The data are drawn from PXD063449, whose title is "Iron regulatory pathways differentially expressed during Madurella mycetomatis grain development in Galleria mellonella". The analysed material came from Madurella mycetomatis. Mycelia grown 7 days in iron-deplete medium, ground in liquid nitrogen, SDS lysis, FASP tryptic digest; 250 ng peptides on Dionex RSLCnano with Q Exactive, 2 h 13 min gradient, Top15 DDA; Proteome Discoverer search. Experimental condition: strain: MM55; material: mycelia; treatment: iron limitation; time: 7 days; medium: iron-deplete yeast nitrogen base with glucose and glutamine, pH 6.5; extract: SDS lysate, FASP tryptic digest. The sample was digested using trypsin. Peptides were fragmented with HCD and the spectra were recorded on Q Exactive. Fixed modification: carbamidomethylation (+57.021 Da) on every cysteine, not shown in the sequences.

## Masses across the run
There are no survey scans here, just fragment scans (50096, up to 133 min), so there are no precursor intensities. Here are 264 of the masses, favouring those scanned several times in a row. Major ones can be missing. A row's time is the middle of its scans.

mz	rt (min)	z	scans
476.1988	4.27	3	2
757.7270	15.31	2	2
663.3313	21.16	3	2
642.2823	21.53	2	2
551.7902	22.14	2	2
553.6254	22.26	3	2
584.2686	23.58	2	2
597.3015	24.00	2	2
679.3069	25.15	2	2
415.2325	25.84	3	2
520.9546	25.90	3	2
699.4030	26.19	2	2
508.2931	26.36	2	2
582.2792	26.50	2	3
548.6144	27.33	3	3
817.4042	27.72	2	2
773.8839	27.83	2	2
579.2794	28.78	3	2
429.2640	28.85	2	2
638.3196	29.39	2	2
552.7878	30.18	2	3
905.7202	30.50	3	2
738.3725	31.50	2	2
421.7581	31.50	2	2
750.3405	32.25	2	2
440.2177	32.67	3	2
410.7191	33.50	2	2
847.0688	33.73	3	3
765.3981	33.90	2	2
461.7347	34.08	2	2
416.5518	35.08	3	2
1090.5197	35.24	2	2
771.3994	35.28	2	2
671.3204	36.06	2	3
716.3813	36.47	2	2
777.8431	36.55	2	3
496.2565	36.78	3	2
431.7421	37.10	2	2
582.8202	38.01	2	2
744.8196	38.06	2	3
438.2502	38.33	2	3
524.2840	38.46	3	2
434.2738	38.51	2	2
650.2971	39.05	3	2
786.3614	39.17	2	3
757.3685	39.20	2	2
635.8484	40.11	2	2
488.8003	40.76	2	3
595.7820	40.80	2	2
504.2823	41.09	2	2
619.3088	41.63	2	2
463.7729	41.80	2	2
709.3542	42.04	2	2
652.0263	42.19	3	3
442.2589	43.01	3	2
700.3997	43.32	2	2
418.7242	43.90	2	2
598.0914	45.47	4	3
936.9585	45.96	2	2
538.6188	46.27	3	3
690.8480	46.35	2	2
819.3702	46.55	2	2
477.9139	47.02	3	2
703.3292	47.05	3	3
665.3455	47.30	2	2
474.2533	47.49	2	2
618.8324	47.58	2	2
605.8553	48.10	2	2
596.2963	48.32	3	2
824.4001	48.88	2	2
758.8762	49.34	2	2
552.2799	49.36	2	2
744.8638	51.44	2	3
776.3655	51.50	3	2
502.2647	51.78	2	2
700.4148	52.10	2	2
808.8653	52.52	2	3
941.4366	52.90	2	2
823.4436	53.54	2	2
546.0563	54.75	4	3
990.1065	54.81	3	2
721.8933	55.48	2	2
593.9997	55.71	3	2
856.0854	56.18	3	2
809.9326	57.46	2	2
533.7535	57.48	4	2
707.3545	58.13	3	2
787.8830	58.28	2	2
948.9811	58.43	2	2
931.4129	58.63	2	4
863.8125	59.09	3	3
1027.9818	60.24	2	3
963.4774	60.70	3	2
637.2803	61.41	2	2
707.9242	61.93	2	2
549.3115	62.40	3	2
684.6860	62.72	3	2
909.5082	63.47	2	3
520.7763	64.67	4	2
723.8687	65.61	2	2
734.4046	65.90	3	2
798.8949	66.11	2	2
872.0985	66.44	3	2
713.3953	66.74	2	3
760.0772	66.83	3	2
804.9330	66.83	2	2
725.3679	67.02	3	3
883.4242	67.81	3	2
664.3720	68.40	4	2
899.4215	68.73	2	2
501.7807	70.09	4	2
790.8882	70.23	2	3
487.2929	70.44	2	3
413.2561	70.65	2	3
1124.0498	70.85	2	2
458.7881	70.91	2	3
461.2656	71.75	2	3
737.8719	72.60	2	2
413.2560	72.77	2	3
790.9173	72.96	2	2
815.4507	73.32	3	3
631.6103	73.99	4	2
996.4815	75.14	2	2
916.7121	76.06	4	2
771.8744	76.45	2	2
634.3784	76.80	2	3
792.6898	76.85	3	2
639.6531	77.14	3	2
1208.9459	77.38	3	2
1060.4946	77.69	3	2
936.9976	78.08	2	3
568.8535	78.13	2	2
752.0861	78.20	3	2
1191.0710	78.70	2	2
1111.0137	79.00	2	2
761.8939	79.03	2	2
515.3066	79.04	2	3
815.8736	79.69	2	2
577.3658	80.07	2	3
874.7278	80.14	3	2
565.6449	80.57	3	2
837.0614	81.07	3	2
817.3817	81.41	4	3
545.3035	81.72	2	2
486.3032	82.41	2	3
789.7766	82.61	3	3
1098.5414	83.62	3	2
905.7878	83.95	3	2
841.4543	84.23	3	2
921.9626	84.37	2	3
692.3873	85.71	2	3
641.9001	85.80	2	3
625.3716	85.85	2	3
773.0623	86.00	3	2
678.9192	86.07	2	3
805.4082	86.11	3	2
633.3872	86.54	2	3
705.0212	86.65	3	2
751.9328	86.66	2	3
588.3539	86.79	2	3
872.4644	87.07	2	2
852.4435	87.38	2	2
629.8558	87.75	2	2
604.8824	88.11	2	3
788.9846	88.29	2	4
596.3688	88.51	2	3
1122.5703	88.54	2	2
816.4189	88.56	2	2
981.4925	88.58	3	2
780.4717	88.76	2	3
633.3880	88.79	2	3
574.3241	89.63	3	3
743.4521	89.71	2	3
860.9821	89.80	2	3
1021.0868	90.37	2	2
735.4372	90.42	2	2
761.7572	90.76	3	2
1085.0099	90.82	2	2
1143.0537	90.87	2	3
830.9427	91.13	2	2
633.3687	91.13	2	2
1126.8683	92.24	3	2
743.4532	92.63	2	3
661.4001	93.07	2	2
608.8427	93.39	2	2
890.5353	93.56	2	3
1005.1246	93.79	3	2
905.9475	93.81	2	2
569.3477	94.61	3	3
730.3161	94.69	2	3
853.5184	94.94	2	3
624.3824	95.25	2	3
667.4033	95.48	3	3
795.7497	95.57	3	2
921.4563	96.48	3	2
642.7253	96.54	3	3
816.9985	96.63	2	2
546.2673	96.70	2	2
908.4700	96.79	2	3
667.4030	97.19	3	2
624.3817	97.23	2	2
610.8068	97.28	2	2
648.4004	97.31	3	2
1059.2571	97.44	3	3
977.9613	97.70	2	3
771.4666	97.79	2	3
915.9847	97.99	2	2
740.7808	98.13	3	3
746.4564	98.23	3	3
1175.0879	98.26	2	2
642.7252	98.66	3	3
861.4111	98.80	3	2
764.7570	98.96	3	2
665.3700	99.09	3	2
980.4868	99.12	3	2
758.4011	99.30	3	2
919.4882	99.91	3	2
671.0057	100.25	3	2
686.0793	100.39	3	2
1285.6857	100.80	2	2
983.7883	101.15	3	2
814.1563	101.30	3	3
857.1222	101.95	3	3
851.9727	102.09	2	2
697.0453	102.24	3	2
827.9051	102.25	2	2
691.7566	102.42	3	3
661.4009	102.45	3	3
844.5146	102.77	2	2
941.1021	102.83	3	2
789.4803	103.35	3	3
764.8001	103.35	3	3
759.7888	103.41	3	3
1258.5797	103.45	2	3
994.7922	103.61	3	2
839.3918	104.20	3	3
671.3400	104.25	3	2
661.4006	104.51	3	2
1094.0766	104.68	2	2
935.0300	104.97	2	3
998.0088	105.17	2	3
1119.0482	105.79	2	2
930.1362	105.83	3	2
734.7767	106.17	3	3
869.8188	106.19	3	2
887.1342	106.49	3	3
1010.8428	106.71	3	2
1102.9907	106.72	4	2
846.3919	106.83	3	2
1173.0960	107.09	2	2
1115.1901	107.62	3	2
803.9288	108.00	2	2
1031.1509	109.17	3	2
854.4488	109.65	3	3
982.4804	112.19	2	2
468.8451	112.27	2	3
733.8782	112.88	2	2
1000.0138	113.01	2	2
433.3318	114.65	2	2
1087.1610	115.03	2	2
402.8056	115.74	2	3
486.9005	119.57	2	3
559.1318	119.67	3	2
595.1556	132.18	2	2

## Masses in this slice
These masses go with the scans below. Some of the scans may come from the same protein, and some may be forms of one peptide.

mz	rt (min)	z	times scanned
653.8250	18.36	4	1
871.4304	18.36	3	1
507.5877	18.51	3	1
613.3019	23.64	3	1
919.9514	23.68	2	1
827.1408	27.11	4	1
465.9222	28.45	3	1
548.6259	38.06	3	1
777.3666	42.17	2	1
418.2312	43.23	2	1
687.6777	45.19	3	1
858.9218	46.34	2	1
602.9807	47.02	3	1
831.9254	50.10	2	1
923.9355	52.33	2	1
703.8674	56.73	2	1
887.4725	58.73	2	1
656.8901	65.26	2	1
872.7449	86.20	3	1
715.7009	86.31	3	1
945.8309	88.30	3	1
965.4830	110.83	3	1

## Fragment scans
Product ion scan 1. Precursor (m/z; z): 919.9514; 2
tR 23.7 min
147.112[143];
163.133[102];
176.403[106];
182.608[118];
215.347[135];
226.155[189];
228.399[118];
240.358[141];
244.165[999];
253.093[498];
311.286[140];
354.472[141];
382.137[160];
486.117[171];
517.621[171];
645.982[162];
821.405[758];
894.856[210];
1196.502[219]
Top candidate: DHESAKADAEAAVAIDPK with an M+1 precursor 90%
Source protein: Small glutamine-rich tetratricopeptide repeat-containing protein 2 (MMYC01_209724, A0A175VRT1)
Annotation: 147.112 y1, 226.155 y2-H2O, 244.165 y2, 253.093 b2, 382.137 b3, 1196.502 b12

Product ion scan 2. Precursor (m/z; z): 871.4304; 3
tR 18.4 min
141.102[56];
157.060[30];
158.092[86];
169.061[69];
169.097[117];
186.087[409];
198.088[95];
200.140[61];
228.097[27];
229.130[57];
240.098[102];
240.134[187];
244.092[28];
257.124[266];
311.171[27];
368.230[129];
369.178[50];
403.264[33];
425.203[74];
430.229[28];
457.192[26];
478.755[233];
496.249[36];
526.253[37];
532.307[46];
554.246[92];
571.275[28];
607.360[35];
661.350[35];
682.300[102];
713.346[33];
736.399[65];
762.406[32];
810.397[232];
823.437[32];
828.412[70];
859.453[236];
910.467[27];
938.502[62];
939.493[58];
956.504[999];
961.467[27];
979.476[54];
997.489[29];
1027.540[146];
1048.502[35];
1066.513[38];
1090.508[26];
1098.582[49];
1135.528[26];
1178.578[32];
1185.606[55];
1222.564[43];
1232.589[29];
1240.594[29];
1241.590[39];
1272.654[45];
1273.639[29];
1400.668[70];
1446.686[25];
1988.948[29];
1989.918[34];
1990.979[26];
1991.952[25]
Top candidate: NAAPAAKPAAESSSSSSAAPPTEEQKK 99%
Source protein: Small glutamine-rich tetratricopeptide repeat-containing protein 2 (MMYC01_209724, A0A175VRT1)
Annotation: 141.102 internal AP-CO, 158.092 a2, 169.061 b2-NH3, 169.097 internal AP, 186.087 b2, 200.140 internal AK, 229.130 a3, 240.098 b3-NH3, 240.134 internal AAP, 257.124 b3, 311.171 internal AAPA, 368.230 internal PAAK, 369.178 internal PAAE, 403.264 y3, 425.203 internal PPTE, 430.229 y7^2, 457.192 internal PTEE, 478.755 y8^2, 496.249 b6, 532.307 y4, 554.246 internal PPTEE, 661.350 y5, 682.300 internal PPTEEQ, 713.346 internal PTEEQK, 762.406 y6, 859.453 y7, 938.502 y8-H2O, 939.493 y8-NH3, 956.504 y8, 1027.540 y9, 1098.582 y10, 1178.578 y24^2, 1185.606 y11, 1240.594 y26-H2O^2, 1272.654 y12, 1446.686 y14, 1988.948 y20

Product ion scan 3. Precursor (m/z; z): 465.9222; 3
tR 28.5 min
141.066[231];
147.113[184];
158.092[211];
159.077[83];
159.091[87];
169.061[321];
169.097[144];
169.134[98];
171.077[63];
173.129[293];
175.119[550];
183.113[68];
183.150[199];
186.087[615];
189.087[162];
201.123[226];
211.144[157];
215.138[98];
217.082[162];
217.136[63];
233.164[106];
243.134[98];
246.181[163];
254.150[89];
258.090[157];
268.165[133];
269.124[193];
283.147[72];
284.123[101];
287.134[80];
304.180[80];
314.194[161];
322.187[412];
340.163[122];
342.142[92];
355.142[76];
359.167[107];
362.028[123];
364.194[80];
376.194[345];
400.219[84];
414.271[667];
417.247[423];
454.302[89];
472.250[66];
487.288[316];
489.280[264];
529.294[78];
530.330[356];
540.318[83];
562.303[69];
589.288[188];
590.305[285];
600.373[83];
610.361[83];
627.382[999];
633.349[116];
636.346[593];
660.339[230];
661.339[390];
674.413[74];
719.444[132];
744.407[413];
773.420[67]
Top candidate: ALHPGNAVFLSNR 99%
Source protein: Small glutamine-rich tetratricopeptide repeat-containing protein 2 (MMYC01_209724, A0A175VRT1)
Annotation: 158.092 y1-NH3, 175.119 y1, 269.124 internal PGN, 304.180 b3-H2O, 322.187 b3, 340.163 internal PGNA, 359.167 y3-NH3, 376.194 y3, 472.250 y4-NH3, 489.280 y4, 590.305 b6, 633.349 a7, 636.346 y5, 661.339 b7

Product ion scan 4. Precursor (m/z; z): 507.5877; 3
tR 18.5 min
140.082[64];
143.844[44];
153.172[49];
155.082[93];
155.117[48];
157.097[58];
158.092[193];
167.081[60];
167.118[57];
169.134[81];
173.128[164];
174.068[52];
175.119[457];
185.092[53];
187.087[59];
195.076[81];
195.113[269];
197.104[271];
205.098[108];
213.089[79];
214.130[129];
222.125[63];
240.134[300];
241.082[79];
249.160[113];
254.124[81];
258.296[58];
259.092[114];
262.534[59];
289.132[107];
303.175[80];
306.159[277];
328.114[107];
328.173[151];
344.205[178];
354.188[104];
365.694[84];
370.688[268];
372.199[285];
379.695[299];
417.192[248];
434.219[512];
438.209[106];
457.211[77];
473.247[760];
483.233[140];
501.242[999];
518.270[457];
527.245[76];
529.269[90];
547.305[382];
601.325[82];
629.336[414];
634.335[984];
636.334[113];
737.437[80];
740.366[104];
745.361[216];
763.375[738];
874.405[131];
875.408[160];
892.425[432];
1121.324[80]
Top candidate: GRGTEKEESIQMR 99%
Source protein: Guanylate kinase (MMYC01_208113, A0A175VXL6)
Annotation: 158.092 y1-NH3, 175.119 y1, 197.104 b2-NH3, 214.130 b2, 241.082 internal EE-H2O, 254.124 b3-NH3, 259.092 internal EE, 289.132 y2-NH3, 306.159 y2, 344.205 a4, 354.188 b4-H2O, 370.688 b7-H2O^2, 372.199 b4, 379.695 b7^2, 417.192 y3-NH3, 434.219 y3, 473.247 a5, 483.233 b5-H2O, 501.242 b5, 547.305 y4, 629.336 b6, 634.335 y5, 740.366 b7-H2O, 745.361 y6-H2O, 763.375 y6, 874.405 y7-H2O, 892.425 y7

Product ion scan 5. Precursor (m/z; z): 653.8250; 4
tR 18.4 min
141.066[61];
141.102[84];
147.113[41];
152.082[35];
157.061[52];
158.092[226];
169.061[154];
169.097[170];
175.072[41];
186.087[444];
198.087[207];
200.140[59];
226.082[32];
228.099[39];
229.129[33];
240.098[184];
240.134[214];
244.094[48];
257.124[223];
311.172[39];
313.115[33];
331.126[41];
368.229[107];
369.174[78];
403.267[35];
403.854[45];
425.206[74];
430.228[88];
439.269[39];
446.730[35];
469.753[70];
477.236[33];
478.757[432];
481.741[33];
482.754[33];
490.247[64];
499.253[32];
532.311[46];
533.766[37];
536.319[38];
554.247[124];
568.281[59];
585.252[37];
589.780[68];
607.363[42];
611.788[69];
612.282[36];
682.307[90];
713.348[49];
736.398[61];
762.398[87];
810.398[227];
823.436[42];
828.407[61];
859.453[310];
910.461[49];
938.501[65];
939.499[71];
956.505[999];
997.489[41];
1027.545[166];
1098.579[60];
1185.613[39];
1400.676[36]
Same neutral mass as scan 2, at another charge and at about the same time. The peaks in common include that scan's y6, y7, y7^2, y8, y8^2, y9, y10 and y11.
Top candidate: NAAPAAKPAAESSSSSSAAPPTEEQKK 90%
Source protein: Small glutamine-rich tetratricopeptide repeat-containing protein 2 (MMYC01_209724, A0A175VRT1)
Annotation: 141.102 internal AP-CO, 147.113 y1, 157.061 internal SS-H2O, 158.092 a2, 169.061 b2-NH3, 169.097 internal AP, 175.072 internal SS, 186.087 b2, 200.140 internal AK, 229.129 a3, 240.098 b3-NH3, 240.134 internal AAP, 257.124 b3, 311.172 internal AAPA, 368.229 internal PAAK, 403.267 y3, 425.206 internal PPTE, 430.228 y7^2, 469.753 y8-H2O^2, 478.757 y8^2, 532.311 y4, 536.319 internal PAAKPA, 554.247 internal PPTEE, 585.252 internal PTEEQ, 682.307 internal PPTEEQ, 713.348 internal PTEEQK, 762.398 y6, 859.453 y7, 938.501 y8-H2O, 939.499 y8-H2O 13C, 956.505 y8, 1027.545 y9, 1098.579 y10, 1185.613 y11

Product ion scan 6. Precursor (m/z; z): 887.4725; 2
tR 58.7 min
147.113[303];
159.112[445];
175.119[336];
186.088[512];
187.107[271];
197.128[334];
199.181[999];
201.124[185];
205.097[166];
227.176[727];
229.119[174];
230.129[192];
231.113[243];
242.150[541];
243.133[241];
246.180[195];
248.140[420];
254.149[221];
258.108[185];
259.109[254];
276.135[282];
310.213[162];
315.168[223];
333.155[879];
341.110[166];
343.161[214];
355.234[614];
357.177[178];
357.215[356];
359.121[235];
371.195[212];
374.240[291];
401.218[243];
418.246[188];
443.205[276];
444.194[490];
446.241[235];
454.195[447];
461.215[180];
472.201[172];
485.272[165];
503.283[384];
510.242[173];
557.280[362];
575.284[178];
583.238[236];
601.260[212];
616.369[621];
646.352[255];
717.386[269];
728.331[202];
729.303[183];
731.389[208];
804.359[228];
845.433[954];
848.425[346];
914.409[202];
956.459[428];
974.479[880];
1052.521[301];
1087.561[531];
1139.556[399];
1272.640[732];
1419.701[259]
Top candidate: ILQFGQIEGGDIEQVK 99%
Source protein: Phosphatidylserine decarboxylase proenzyme 1, mitochondrial (PSD1, A0A175W0V7)
Annotation: 147.113 y1, 199.181 a2, 227.176 b2, 246.180 y2, 333.155 internal QFG, 343.161 internal GGDI, 355.234 b3, 357.177 internal EQV, 357.215 y3-NH3, 359.121 internal EGGD, 371.195 internal QIE, 374.240 y3, 446.241 internal LQFG, 461.215 internal QFGQ, 485.272 b4-NH3, 503.283 y4, 616.369 y5, 731.389 y6, 845.433 y8, 956.459 y9-H2O, 974.479 y9, 1087.561 y10, 1272.640 y12, 1419.701 y13

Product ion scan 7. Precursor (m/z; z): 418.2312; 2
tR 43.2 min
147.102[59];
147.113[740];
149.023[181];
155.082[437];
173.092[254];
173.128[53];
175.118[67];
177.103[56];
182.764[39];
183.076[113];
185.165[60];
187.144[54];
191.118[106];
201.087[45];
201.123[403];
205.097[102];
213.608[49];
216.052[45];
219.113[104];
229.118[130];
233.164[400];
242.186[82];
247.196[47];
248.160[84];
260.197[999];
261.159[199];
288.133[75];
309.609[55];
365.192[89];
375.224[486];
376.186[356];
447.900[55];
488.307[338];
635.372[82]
Top candidate: EAFLDLK 99%
Source protein: Guanylate kinase (MMYC01_208113, A0A175VXL6)
Annotation: 147.113 y1, 173.092 a2, 183.076 b2-H2O, 191.118 internal AF-CO, 201.087 b2, 201.123 internal LD-CO, 219.113 internal AF, 229.118 internal LD, 233.164 internal FL-CO, 242.186 y2-H2O, 260.197 y2, 261.159 internal FL, 375.224 y3, 376.186 internal FLD, 488.307 y4, 635.372 y5

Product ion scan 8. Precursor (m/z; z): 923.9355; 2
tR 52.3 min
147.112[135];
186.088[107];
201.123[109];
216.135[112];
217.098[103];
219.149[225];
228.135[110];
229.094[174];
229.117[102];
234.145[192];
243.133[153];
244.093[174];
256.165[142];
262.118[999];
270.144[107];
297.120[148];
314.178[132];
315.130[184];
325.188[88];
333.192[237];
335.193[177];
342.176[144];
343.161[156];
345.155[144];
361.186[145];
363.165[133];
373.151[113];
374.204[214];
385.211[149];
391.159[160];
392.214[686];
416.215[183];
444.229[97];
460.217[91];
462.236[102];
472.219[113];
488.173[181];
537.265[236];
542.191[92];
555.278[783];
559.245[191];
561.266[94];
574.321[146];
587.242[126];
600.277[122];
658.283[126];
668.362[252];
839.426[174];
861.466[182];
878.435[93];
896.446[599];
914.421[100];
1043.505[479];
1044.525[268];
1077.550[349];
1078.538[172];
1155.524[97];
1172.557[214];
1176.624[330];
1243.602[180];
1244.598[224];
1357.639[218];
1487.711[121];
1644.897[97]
Top candidate: GGFVENAEFGGNLYGTSK 99%
Source protein: Guanylate kinase (MMYC01_208113, A0A175VXL6)
Annotation: 147.112 y1, 186.088 internal NA, 201.123 internal VE-CO, 216.135 y2-H2O, 228.135 internal NL, 229.094 internal GGN, 229.117 internal VE, 234.145 y2, 244.093 internal EN, 262.118 b3, 297.120 internal ENA-H2O, 315.130 internal ENA, 333.192 a4, 335.193 y3, 342.176 internal GGNL, 343.161 internal VEN, 361.186 b4, 374.204 y4-H2O, 391.159 internal EFGG, 392.214 y4, 472.219 b5-H2O, 537.265 y5-H2O, 555.278 y5, 587.242 b6-NH3, 658.283 b7-NH3, 668.362 y6, 839.426 y8, 878.435 y9-H2O, 896.446 y9, 1043.505 y10, 1155.524 y11-NH3, 1172.557 y11, 1243.602 y12, 1244.598 y12 13C, 1357.639 y13
Probable co-eluting peptide: AALESTVVTDSTVQDALK, charge 2, m/z 924.48; its peaks: 256.165 b3, 385.211 b4, 574.321 y5, 861.466 y8

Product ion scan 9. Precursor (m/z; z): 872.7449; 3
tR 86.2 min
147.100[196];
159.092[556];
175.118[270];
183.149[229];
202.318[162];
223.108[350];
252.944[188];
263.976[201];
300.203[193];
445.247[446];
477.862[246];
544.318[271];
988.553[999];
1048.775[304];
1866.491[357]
Top candidate: EADASEEENPLAGWEPAYLVAAGAR 60%
Source protein: Sulfate permease 2 (MMYC01_206054, A0A175W1U6), if the peptide is right
Annotation: 159.092 immonium W, 175.118 y1, 445.247 y5, 544.318 y6, 988.553 y10

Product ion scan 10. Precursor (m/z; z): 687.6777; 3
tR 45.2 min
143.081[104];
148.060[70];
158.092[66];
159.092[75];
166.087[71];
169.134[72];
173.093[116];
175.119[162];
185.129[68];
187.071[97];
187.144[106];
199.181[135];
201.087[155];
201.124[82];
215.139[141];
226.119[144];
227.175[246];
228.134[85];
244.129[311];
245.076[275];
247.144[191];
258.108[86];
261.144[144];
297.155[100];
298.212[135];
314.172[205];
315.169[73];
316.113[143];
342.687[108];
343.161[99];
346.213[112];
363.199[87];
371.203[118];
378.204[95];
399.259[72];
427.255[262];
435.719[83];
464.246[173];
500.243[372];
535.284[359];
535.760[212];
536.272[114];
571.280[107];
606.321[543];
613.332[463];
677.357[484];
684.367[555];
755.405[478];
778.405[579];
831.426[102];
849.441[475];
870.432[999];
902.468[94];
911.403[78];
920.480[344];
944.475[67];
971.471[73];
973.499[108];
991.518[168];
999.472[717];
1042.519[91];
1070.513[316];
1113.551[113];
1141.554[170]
Top candidate: RVDEIAADEAAAATAAATSTR 99%
Source protein: Small glutamine-rich tetratricopeptide repeat-containing protein 2 (MMYC01_209724, A0A175VRT1)
Annotation: 143.081 internal AA, 158.092 y1-NH3, 173.093 internal AT, 175.119 y1, 185.129 internal IA, 187.071 internal AD, 201.087 internal EA, 226.119 internal AAT-H2O, 244.129 internal AAT, 245.076 internal DE, 258.108 internal AAD, 314.172 internal EIA, 316.113 internal ADE, 342.687 b6^2, 343.161 internal EAAA, 363.199 y3, 371.203 b3, 378.204 b7^2, 435.719 b8^2, 464.246 y4, 500.243 b4, 535.284 y5, 535.760 b10^2, 571.280 b11^2, 606.321 y6, 613.332 b5, 677.357 y7, 684.367 b6, 755.405 b7, 778.405 y8, 831.426 y9-H2O, 849.441 y9, 870.432 b8, 902.468 y10-H2O, 920.480 y10, 973.499 y11-H2O, 991.518 y11, 999.472 b9, 1042.519 a10, 1070.513 b10, 1113.551 a11, 1141.554 b11

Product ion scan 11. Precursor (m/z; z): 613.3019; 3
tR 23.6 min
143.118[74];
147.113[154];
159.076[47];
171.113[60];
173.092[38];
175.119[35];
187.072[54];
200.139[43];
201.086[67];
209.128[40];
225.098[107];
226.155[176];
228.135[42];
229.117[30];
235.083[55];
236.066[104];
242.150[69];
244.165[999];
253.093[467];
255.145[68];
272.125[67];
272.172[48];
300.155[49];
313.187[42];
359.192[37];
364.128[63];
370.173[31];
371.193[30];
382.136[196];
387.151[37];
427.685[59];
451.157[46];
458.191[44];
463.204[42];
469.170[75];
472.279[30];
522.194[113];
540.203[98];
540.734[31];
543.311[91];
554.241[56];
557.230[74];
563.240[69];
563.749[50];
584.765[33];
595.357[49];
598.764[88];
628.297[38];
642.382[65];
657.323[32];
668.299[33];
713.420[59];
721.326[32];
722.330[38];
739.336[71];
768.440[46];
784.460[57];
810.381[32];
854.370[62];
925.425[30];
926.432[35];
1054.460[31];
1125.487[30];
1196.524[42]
Top candidate: DHESAKADAEAAVAIDPK 99%
Source protein: Small glutamine-rich tetratricopeptide repeat-containing protein 2 (MMYC01_209724, A0A175VRT1)
Annotation: 143.118 internal AV-CO, 147.113 y1, 159.076 internal SA, 171.113 internal AV, 173.092 internal AE-CO, 187.072 internal AD, 200.139 internal AK, 201.086 internal AE, 225.098 a2, 226.155 y2-H2O, 229.117 internal ID, 235.083 b4^2, 242.150 internal AAV, 244.165 y2, 253.093 b2, 272.125 internal AEA, 300.155 internal AID, 313.187 y6-NH3^2, 359.192 y3, 364.128 b3-H2O, 370.173 b7^2, 371.193 internal EAAV, 382.136 b3, 387.151 internal ADAE, 427.685 b8^2, 451.157 b4-H2O, 463.204 b9^2, 469.170 b4, 472.279 y4, 522.194 b5-H2O, 540.203 b5, 543.311 y5, 554.241 b11-H2O^2, 563.240 b11^2, 598.764 b12^2, 642.382 y6, 668.299 b6, 713.420 y7, 721.326 b7-H2O, 739.336 b7, 784.460 y8, 854.370 b8, 1054.460 b10, 1125.487 b11, 1196.524 b12

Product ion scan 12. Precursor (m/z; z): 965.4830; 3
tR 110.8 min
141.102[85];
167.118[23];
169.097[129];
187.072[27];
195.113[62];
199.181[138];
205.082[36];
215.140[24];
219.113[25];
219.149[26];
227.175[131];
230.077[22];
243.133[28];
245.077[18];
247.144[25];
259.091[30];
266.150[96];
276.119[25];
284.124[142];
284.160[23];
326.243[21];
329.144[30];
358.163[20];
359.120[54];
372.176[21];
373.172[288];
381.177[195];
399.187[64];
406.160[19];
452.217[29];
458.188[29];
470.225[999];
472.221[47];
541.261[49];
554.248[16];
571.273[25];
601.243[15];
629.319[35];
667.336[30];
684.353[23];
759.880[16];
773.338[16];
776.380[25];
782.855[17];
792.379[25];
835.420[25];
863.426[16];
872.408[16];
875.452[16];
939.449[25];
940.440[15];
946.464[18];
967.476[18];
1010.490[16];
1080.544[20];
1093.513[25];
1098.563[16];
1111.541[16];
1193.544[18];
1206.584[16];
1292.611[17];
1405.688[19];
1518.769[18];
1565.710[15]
Top candidate: IIVNDELETAYKELEEFVFAAPPADA 90%
Source protein: Guanylate kinase (MMYC01_208113, A0A175VXL6)
Annotation: 141.102 internal AP-CO, 167.118 internal PP-CO, 169.097 internal AP, 187.072 y2-H2O, 195.113 internal PP, 199.181 a2, 205.082 y2, 215.140 internal EL-CO, 219.113 internal FA, 219.149 internal FV-CO, 227.175 b2, 230.077 internal ND, 243.133 internal EL, 245.077 internal DE, 247.144 internal FV, 259.091 internal EE, 266.150 internal APP, 276.119 y3, 284.124 internal PAD, 326.243 b3, 329.144 internal VND, 358.163 internal DEL, 359.120 internal NDE, 372.176 internal ELE, 373.172 y4, 381.177 internal PPAD, 406.160 internal EEF, 452.217 y5-H2O, 458.188 internal VNDE, 470.225 y5, 541.261 y6, 667.336 b6-NH3, 684.353 b6, 1098.563 b10, 1518.769 b13

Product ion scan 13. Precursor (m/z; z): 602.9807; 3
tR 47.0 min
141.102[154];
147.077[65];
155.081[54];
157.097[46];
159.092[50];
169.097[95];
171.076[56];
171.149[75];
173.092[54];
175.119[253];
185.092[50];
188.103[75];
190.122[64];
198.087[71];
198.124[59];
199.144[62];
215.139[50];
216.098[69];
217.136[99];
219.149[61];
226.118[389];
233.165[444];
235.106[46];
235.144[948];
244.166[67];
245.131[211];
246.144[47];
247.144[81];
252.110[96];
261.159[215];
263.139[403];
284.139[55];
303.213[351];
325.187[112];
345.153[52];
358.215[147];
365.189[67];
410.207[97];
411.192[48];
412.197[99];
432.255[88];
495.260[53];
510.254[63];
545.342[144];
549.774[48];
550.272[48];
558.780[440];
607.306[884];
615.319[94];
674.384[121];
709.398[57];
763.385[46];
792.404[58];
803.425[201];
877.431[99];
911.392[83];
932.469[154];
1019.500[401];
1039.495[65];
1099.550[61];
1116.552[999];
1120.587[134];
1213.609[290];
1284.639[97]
Top candidate: YVFIAPPSEEELEKR 99%
Source protein: Guanylate kinase (MMYC01_208113, A0A175VXL6)
Annotation: 141.102 internal AP-CO, 157.097 internal PS-CO, 169.097 internal AP, 175.119 y1, 185.092 internal PS, 219.149 internal VF-CO, 233.165 internal FI-CO, 235.144 a2, 245.131 b2-H2O, 247.144 internal VF, 261.159 internal FI, 263.139 b2, 303.213 y2, 410.207 b3, 432.255 y3, 510.254 y8^2, 545.342 y4, 549.774 y9-H2O^2, 550.272 y9-NH3^2, 558.780 y9^2, 607.306 y10^2, 674.384 y5, 803.425 y6, 932.469 y7, 1019.500 y8, 1116.552 y9, 1213.609 y10, 1284.639 y11

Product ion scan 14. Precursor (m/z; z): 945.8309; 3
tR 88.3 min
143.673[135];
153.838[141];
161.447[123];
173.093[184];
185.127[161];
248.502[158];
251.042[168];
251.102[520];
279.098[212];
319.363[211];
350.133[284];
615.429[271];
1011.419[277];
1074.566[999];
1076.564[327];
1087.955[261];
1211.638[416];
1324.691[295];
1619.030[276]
Top candidate: DYATAINLYTQALALHPGNAVFLSNR with an M+2 precursor 60%
Source protein: Small glutamine-rich tetratricopeptide repeat-containing protein 2 (MMYC01_209724, A0A175VRT1), if the peptide is right
Annotation: 173.093 internal AT, 185.127 internal AI, 251.102 a2, 279.098 b2, 350.133 b3, 1074.566 y10, 1211.638 y11, 1324.691 y12

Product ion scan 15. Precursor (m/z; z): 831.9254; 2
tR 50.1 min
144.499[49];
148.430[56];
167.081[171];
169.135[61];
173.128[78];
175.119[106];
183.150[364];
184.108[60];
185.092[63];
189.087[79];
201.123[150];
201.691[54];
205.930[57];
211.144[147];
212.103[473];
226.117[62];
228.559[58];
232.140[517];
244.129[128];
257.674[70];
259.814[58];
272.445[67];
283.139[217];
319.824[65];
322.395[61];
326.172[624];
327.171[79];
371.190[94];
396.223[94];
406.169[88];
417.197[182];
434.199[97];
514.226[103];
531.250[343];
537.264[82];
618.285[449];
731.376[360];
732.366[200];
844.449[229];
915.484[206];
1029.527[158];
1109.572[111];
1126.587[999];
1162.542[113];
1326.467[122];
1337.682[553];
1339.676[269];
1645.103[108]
Top candidate: PLDPNPNALLSPSDGR 99%
Source protein: Phosphatidylserine decarboxylase proenzyme 1, mitochondrial (PSD1, A0A175W0V7)
Annotation: 167.081 internal SP-H2O, 173.128 internal LS-CO, 175.119 y1, 183.150 a2, 184.108 internal PN-CO, 185.092 internal SP, 201.123 internal LS, 211.144 b2, 212.103 internal PN, 232.140 y2, 283.139 internal PNA, 326.172 b3, 396.223 internal PNAL, 434.199 y4, 514.226 y5-NH3, 531.250 y5, 537.264 b5, 618.285 y6, 731.376 y7, 844.449 y8, 915.484 y9, 1029.527 y10, 1109.572 y11-NH3, 1126.587 y11, 1337.682 y13

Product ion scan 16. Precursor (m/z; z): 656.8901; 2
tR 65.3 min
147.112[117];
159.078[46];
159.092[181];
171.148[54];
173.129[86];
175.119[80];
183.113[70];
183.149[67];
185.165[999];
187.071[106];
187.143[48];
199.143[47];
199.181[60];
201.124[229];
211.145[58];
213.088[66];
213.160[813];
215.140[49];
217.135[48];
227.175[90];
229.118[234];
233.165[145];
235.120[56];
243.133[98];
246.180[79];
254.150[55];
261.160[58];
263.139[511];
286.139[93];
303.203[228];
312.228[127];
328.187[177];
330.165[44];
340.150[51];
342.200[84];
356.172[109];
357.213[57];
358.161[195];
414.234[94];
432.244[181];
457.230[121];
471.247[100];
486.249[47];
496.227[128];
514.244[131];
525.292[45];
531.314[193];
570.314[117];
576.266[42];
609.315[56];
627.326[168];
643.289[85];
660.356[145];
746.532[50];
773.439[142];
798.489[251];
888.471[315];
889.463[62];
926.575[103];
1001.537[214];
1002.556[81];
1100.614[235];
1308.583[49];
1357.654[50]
Top candidate: IVVLDIEVEGVK 99%
Source protein: Guanylate kinase (MMYC01_208113, A0A175VXL6)
Annotation: 147.112 y1, 171.148 internal VV-CO, 185.165 a2, 187.071 internal EG, 199.143 internal VV, 201.124 internal LD-CO, 213.160 b2, 215.140 internal IE-CO, 229.118 internal LD, 243.133 internal IE, 246.180 y2, 286.139 internal VEG, 303.203 y3, 312.228 b3, 328.187 internal VLD, 340.150 internal DIE-H2O, 342.200 internal LDI, 358.161 internal DIE, 414.234 y4-H2O, 432.244 y4, 457.230 internal DIEV, 471.247 internal LDIE, 531.314 y5, 660.356 y6, 773.439 y7, 888.471 y8, 1001.537 y9, 1100.614 y10

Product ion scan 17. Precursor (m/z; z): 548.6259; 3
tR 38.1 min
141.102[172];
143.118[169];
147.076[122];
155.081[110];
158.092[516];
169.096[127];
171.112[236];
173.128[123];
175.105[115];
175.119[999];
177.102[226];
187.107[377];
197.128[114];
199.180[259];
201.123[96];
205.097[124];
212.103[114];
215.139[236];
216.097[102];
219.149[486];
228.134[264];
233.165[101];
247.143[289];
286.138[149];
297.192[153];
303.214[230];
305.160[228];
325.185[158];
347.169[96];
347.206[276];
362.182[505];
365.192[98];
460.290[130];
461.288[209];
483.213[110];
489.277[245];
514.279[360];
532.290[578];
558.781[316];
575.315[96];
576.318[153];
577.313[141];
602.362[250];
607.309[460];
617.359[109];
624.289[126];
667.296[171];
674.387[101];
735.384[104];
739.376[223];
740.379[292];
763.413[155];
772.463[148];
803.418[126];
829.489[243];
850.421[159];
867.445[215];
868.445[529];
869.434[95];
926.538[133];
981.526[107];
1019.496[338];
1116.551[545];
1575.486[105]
Relative to scan 13, the neutral mass is about 163.06 Da lighter. Recurring here: that scan's y1, y2, y5, y6, y8, y9, y9^2 and y10^2. Moved by the same mass: that scan's b3 to 247.143 (b2 here).
Top candidate: VFIAPPSEEELEKR 99%
Source protein: Guanylate kinase (MMYC01_208113, A0A175VXL6)
Annotation: 158.092 y1-NH3, 175.119 y1, 219.149 a2, 247.143 b2, 303.214 y2, 558.781 y9^2, 607.309 y10^2, 674.387 y5, 735.384 b13^2, 803.418 y6, 1019.496 y8, 1116.551 y9

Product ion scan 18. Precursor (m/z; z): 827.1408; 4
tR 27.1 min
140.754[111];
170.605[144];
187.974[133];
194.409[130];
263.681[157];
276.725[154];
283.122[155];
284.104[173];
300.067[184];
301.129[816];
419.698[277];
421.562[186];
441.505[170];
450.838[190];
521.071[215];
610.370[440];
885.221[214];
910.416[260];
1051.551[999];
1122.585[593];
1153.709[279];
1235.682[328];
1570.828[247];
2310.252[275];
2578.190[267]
Top candidate: YHTTPTHYSPSPSN(deam)GDSTHLAPDSAAPAVPAR with an M+2 precursor 55%
Source protein: Sulfate permease 2 (MMYC01_206054, A0A175W1U6), if the peptide is right
Annotation: 283.122 b2-H2O, 301.129 b2, 419.698 b7^2, 610.370 y6, 1051.551 y11, 1122.585 y12, 1235.682 y13

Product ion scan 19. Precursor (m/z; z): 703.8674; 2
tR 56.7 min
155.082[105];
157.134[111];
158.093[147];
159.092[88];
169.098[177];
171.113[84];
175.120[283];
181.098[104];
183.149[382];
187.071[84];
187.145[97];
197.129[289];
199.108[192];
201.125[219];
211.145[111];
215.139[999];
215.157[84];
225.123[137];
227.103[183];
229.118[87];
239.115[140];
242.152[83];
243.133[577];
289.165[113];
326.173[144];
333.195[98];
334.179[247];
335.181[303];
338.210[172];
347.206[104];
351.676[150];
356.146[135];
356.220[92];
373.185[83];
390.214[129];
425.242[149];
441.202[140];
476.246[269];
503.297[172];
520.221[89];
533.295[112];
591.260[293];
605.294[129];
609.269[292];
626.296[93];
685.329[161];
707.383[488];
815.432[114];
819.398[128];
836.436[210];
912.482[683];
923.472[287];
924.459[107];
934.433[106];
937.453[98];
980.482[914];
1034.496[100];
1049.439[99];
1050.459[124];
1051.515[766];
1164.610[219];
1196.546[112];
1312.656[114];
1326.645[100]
Top candidate: ELLAGSEGFLTGGR 99%
Source protein: Thioesterase/thiol ester dehydrase-isomerase (MMYC01_201756, A0A175WCV2)
Annotation: 158.093 y1-NH3, 175.120 y1, 187.071 internal EG, 215.139 a2, 225.123 b2-H2O, 242.152 internal LAG, 243.133 b2, 289.165 y3, 338.210 b3-H2O, 356.220 b3, 373.185 y4-NH3, 390.214 y4, 503.297 y5, 707.383 y7, 819.398 y8-NH3, 836.436 y8, 923.472 y9, 980.482 y10, 1034.496 y11-NH3, 1051.515 y11, 1164.610 y12

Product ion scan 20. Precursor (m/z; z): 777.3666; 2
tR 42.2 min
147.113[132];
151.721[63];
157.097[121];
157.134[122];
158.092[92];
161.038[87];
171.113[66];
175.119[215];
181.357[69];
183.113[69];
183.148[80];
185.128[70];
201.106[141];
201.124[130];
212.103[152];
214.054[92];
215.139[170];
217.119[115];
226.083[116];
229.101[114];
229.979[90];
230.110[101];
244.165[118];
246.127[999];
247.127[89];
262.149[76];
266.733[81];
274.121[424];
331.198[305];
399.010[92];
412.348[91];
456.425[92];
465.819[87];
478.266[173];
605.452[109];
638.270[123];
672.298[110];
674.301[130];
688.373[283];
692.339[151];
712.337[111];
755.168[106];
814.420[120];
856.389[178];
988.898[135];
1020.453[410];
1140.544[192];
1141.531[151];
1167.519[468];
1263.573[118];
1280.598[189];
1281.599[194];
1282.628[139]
Top candidate: CIIFGCDGQQISR 99%
Source protein: Thioesterase/thiol ester dehydrase-isomerase (MMYC01_201756, A0A175WCV2)
Annotation: 158.092 y1-NH3, 175.119 y1, 246.127 a2, 262.149 y2, 274.121 b2, 688.373 y6, 1020.453 y9, 1167.519 y10, 1263.573 y11-NH3, 1280.598 y11, 1281.599 y11 13C

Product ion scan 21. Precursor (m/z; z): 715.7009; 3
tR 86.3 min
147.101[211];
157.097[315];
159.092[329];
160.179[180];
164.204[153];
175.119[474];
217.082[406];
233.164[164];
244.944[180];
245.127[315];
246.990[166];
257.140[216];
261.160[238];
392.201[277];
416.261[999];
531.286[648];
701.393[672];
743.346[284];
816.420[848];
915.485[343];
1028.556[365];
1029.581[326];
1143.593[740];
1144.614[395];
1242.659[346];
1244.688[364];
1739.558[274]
Top candidate: GVDTPFFHVDLVDAVDAAVR with an M+2 precursor 99%
Source protein: Sulfate permease 2 (MMYC01_206054, A0A175W1U6)
Annotation: 157.097 b2, 175.119 y1, 217.082 internal DT, 245.127 internal PF, 257.140 y5-H2O^2, 416.261 y4, 531.286 y5, 701.393 y7, 743.346 internal PFFHVD, 816.420 y8, 915.485 y9, 1028.556 y10, 1143.593 y11, 1242.659 y12

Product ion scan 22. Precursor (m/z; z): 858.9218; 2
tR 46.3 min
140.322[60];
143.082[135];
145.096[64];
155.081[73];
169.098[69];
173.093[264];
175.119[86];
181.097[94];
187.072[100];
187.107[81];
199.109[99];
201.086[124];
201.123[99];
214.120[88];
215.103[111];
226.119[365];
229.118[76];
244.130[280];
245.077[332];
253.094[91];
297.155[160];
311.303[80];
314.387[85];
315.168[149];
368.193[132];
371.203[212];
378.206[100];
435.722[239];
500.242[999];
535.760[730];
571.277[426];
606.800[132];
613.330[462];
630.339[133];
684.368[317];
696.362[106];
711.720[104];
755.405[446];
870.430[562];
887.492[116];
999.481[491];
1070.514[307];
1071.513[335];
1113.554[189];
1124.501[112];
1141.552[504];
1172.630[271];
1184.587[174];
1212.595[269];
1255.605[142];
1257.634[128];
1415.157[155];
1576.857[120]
Against scan 10, the neutral mass is about 344.18 Da lighter. The peaks in common include scan 10's b6, b7, b8, b9, b10, b10^2, b11 and b11^2.
Top candidate: RVDEIAADEAAAATAAAT 99%
Source protein: Small glutamine-rich tetratricopeptide repeat-containing protein 2 (MMYC01_209724, A0A175VRT1)
Annotation: 143.082 internal AA, 173.093 y2-H2O, 187.072 internal AD, 187.107 internal VD-CO, 201.086 internal EA, 214.120 internal AAA, 215.103 internal VD, 244.130 y3-H2O, 245.077 internal DE, 315.168 y4-H2O, 371.203 b3, 500.242 b4, 535.760 b10^2, 571.277 b11^2, 606.800 b12^2, 613.330 b5, 684.368 b6, 755.405 b7, 870.430 b8, 999.481 b9, 1070.514 b10, 1071.513 b10 13C, 1113.554 a11, 1141.552 b11, 1184.587 a12, 1212.595 b12

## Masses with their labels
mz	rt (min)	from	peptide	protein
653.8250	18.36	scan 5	NAAPAAKPAAESSSSSSAAPPTEEQKK	Small glutamine-rich tetratricopeptide repeat-containing protein 2 (A0A175VRT1)
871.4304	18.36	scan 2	NAAPAAKPAAESSSSSSAAPPTEEQKK	Small glutamine-rich tetratricopeptide repeat-containing protein 2 (A0A175VRT1)
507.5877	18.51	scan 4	GRGTEKEESIQMR	Guanylate kinase (A0A175VXL6)
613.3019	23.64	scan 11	DHESAKADAEAAVAIDPK	Small glutamine-rich tetratricopeptide repeat-containing protein 2 (A0A175VRT1)
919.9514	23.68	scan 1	DHESAKADAEAAVAIDPK with an M+1 precursor	Small glutamine-rich tetratricopeptide repeat-containing protein 2 (A0A175VRT1)
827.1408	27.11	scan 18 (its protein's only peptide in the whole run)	YHTTPTHYSPSPSN(deam)GDSTHLAPDSAAPAVPAR with an M+2 precursor (uncertain)	Sulfate permease 2 (A0A175W1U6), if the peptide is right (rests on one peptide)
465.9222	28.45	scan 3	ALHPGNAVFLSNR	Small glutamine-rich tetratricopeptide repeat-containing protein 2 (A0A175VRT1)
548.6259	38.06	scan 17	VFIAPPSEEELEKR	Guanylate kinase (A0A175VXL6)
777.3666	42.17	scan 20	CIIFGCDGQQISR	Thioesterase/thiol ester dehydrase-isomerase (A0A175WCV2)
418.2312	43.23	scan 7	EAFLDLK	Guanylate kinase (A0A175VXL6)
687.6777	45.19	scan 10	RVDEIAADEAAAATAAATSTR	Small glutamine-rich tetratricopeptide repeat-containing protein 2 (A0A175VRT1)
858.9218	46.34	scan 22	RVDEIAADEAAAATAAAT	Small glutamine-rich tetratricopeptide repeat-containing protein 2 (A0A175VRT1)
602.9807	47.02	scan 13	YVFIAPPSEEELEKR	Guanylate kinase (A0A175VXL6)
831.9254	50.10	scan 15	PLDPNPNALLSPSDGR	PSD1
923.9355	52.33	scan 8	GGFVENAEFGGNLYGTSK	Guanylate kinase (A0A175VXL6)
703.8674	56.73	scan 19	ELLAGSEGFLTGGR	Thioesterase/thiol ester dehydrase-isomerase (A0A175WCV2)
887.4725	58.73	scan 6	ILQFGQIEGGDIEQVK	PSD1
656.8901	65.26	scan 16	IVVLDIEVEGVK	Guanylate kinase (A0A175VXL6)
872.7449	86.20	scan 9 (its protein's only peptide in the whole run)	EADASEEENPLAGWEPAYLVAAGAR (uncertain)	Sulfate permease 2 (A0A175W1U6), if the peptide is right (rests on one peptide)
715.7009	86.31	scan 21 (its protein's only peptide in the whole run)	GVDTPFFHVDLVDAVDAAVR with an M+2 precursor	Sulfate permease 2 (A0A175W1U6) (rests on one peptide)
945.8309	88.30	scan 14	DYATAINLYTQALALHPGNAVFLSNR with an M+2 precursor (uncertain)	Small glutamine-rich tetratricopeptide repeat-containing protein 2 (A0A175VRT1), if the peptide is right
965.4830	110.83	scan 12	IIVNDELETAYKELEEFVFAAPPADA	Guanylate kinase (A0A175VXL6)

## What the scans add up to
- Scans 1, 2, 3, 5, 10, 11 and 22: 5 peptides of Small glutamine-rich tetratricopeptide repeat-containing protein 2 (MMYC01_209724, A0A175VRT1). These scans cover residues 76-102, 132-144, 153-170 and 220-240 of its 357 residues. Scan 14 may belong here too.
- Scans 4, 7, 8, 12, 13, 16 and 17: 7 peptides of Guanylate kinase (MMYC01_208113, A0A175VXL6). These scans cover residues 63-69, 72-89, 101-112, 123-137, 140-152 and 172-197 of its 197 residues.
- Scans 6 and 15: 2 peptides of Phosphatidylserine decarboxylase proenzyme 1, mitochondrial (PSD1, A0A175W0V7). These scans cover residues 195-226 of its 531 residues.
- Scans 19 and 20: 2 peptides of Thioesterase/thiol ester dehydrase-isomerase (MMYC01_201756, A0A175WCV2). These scans cover residues 70-82 and 96-109 of its 301 residues.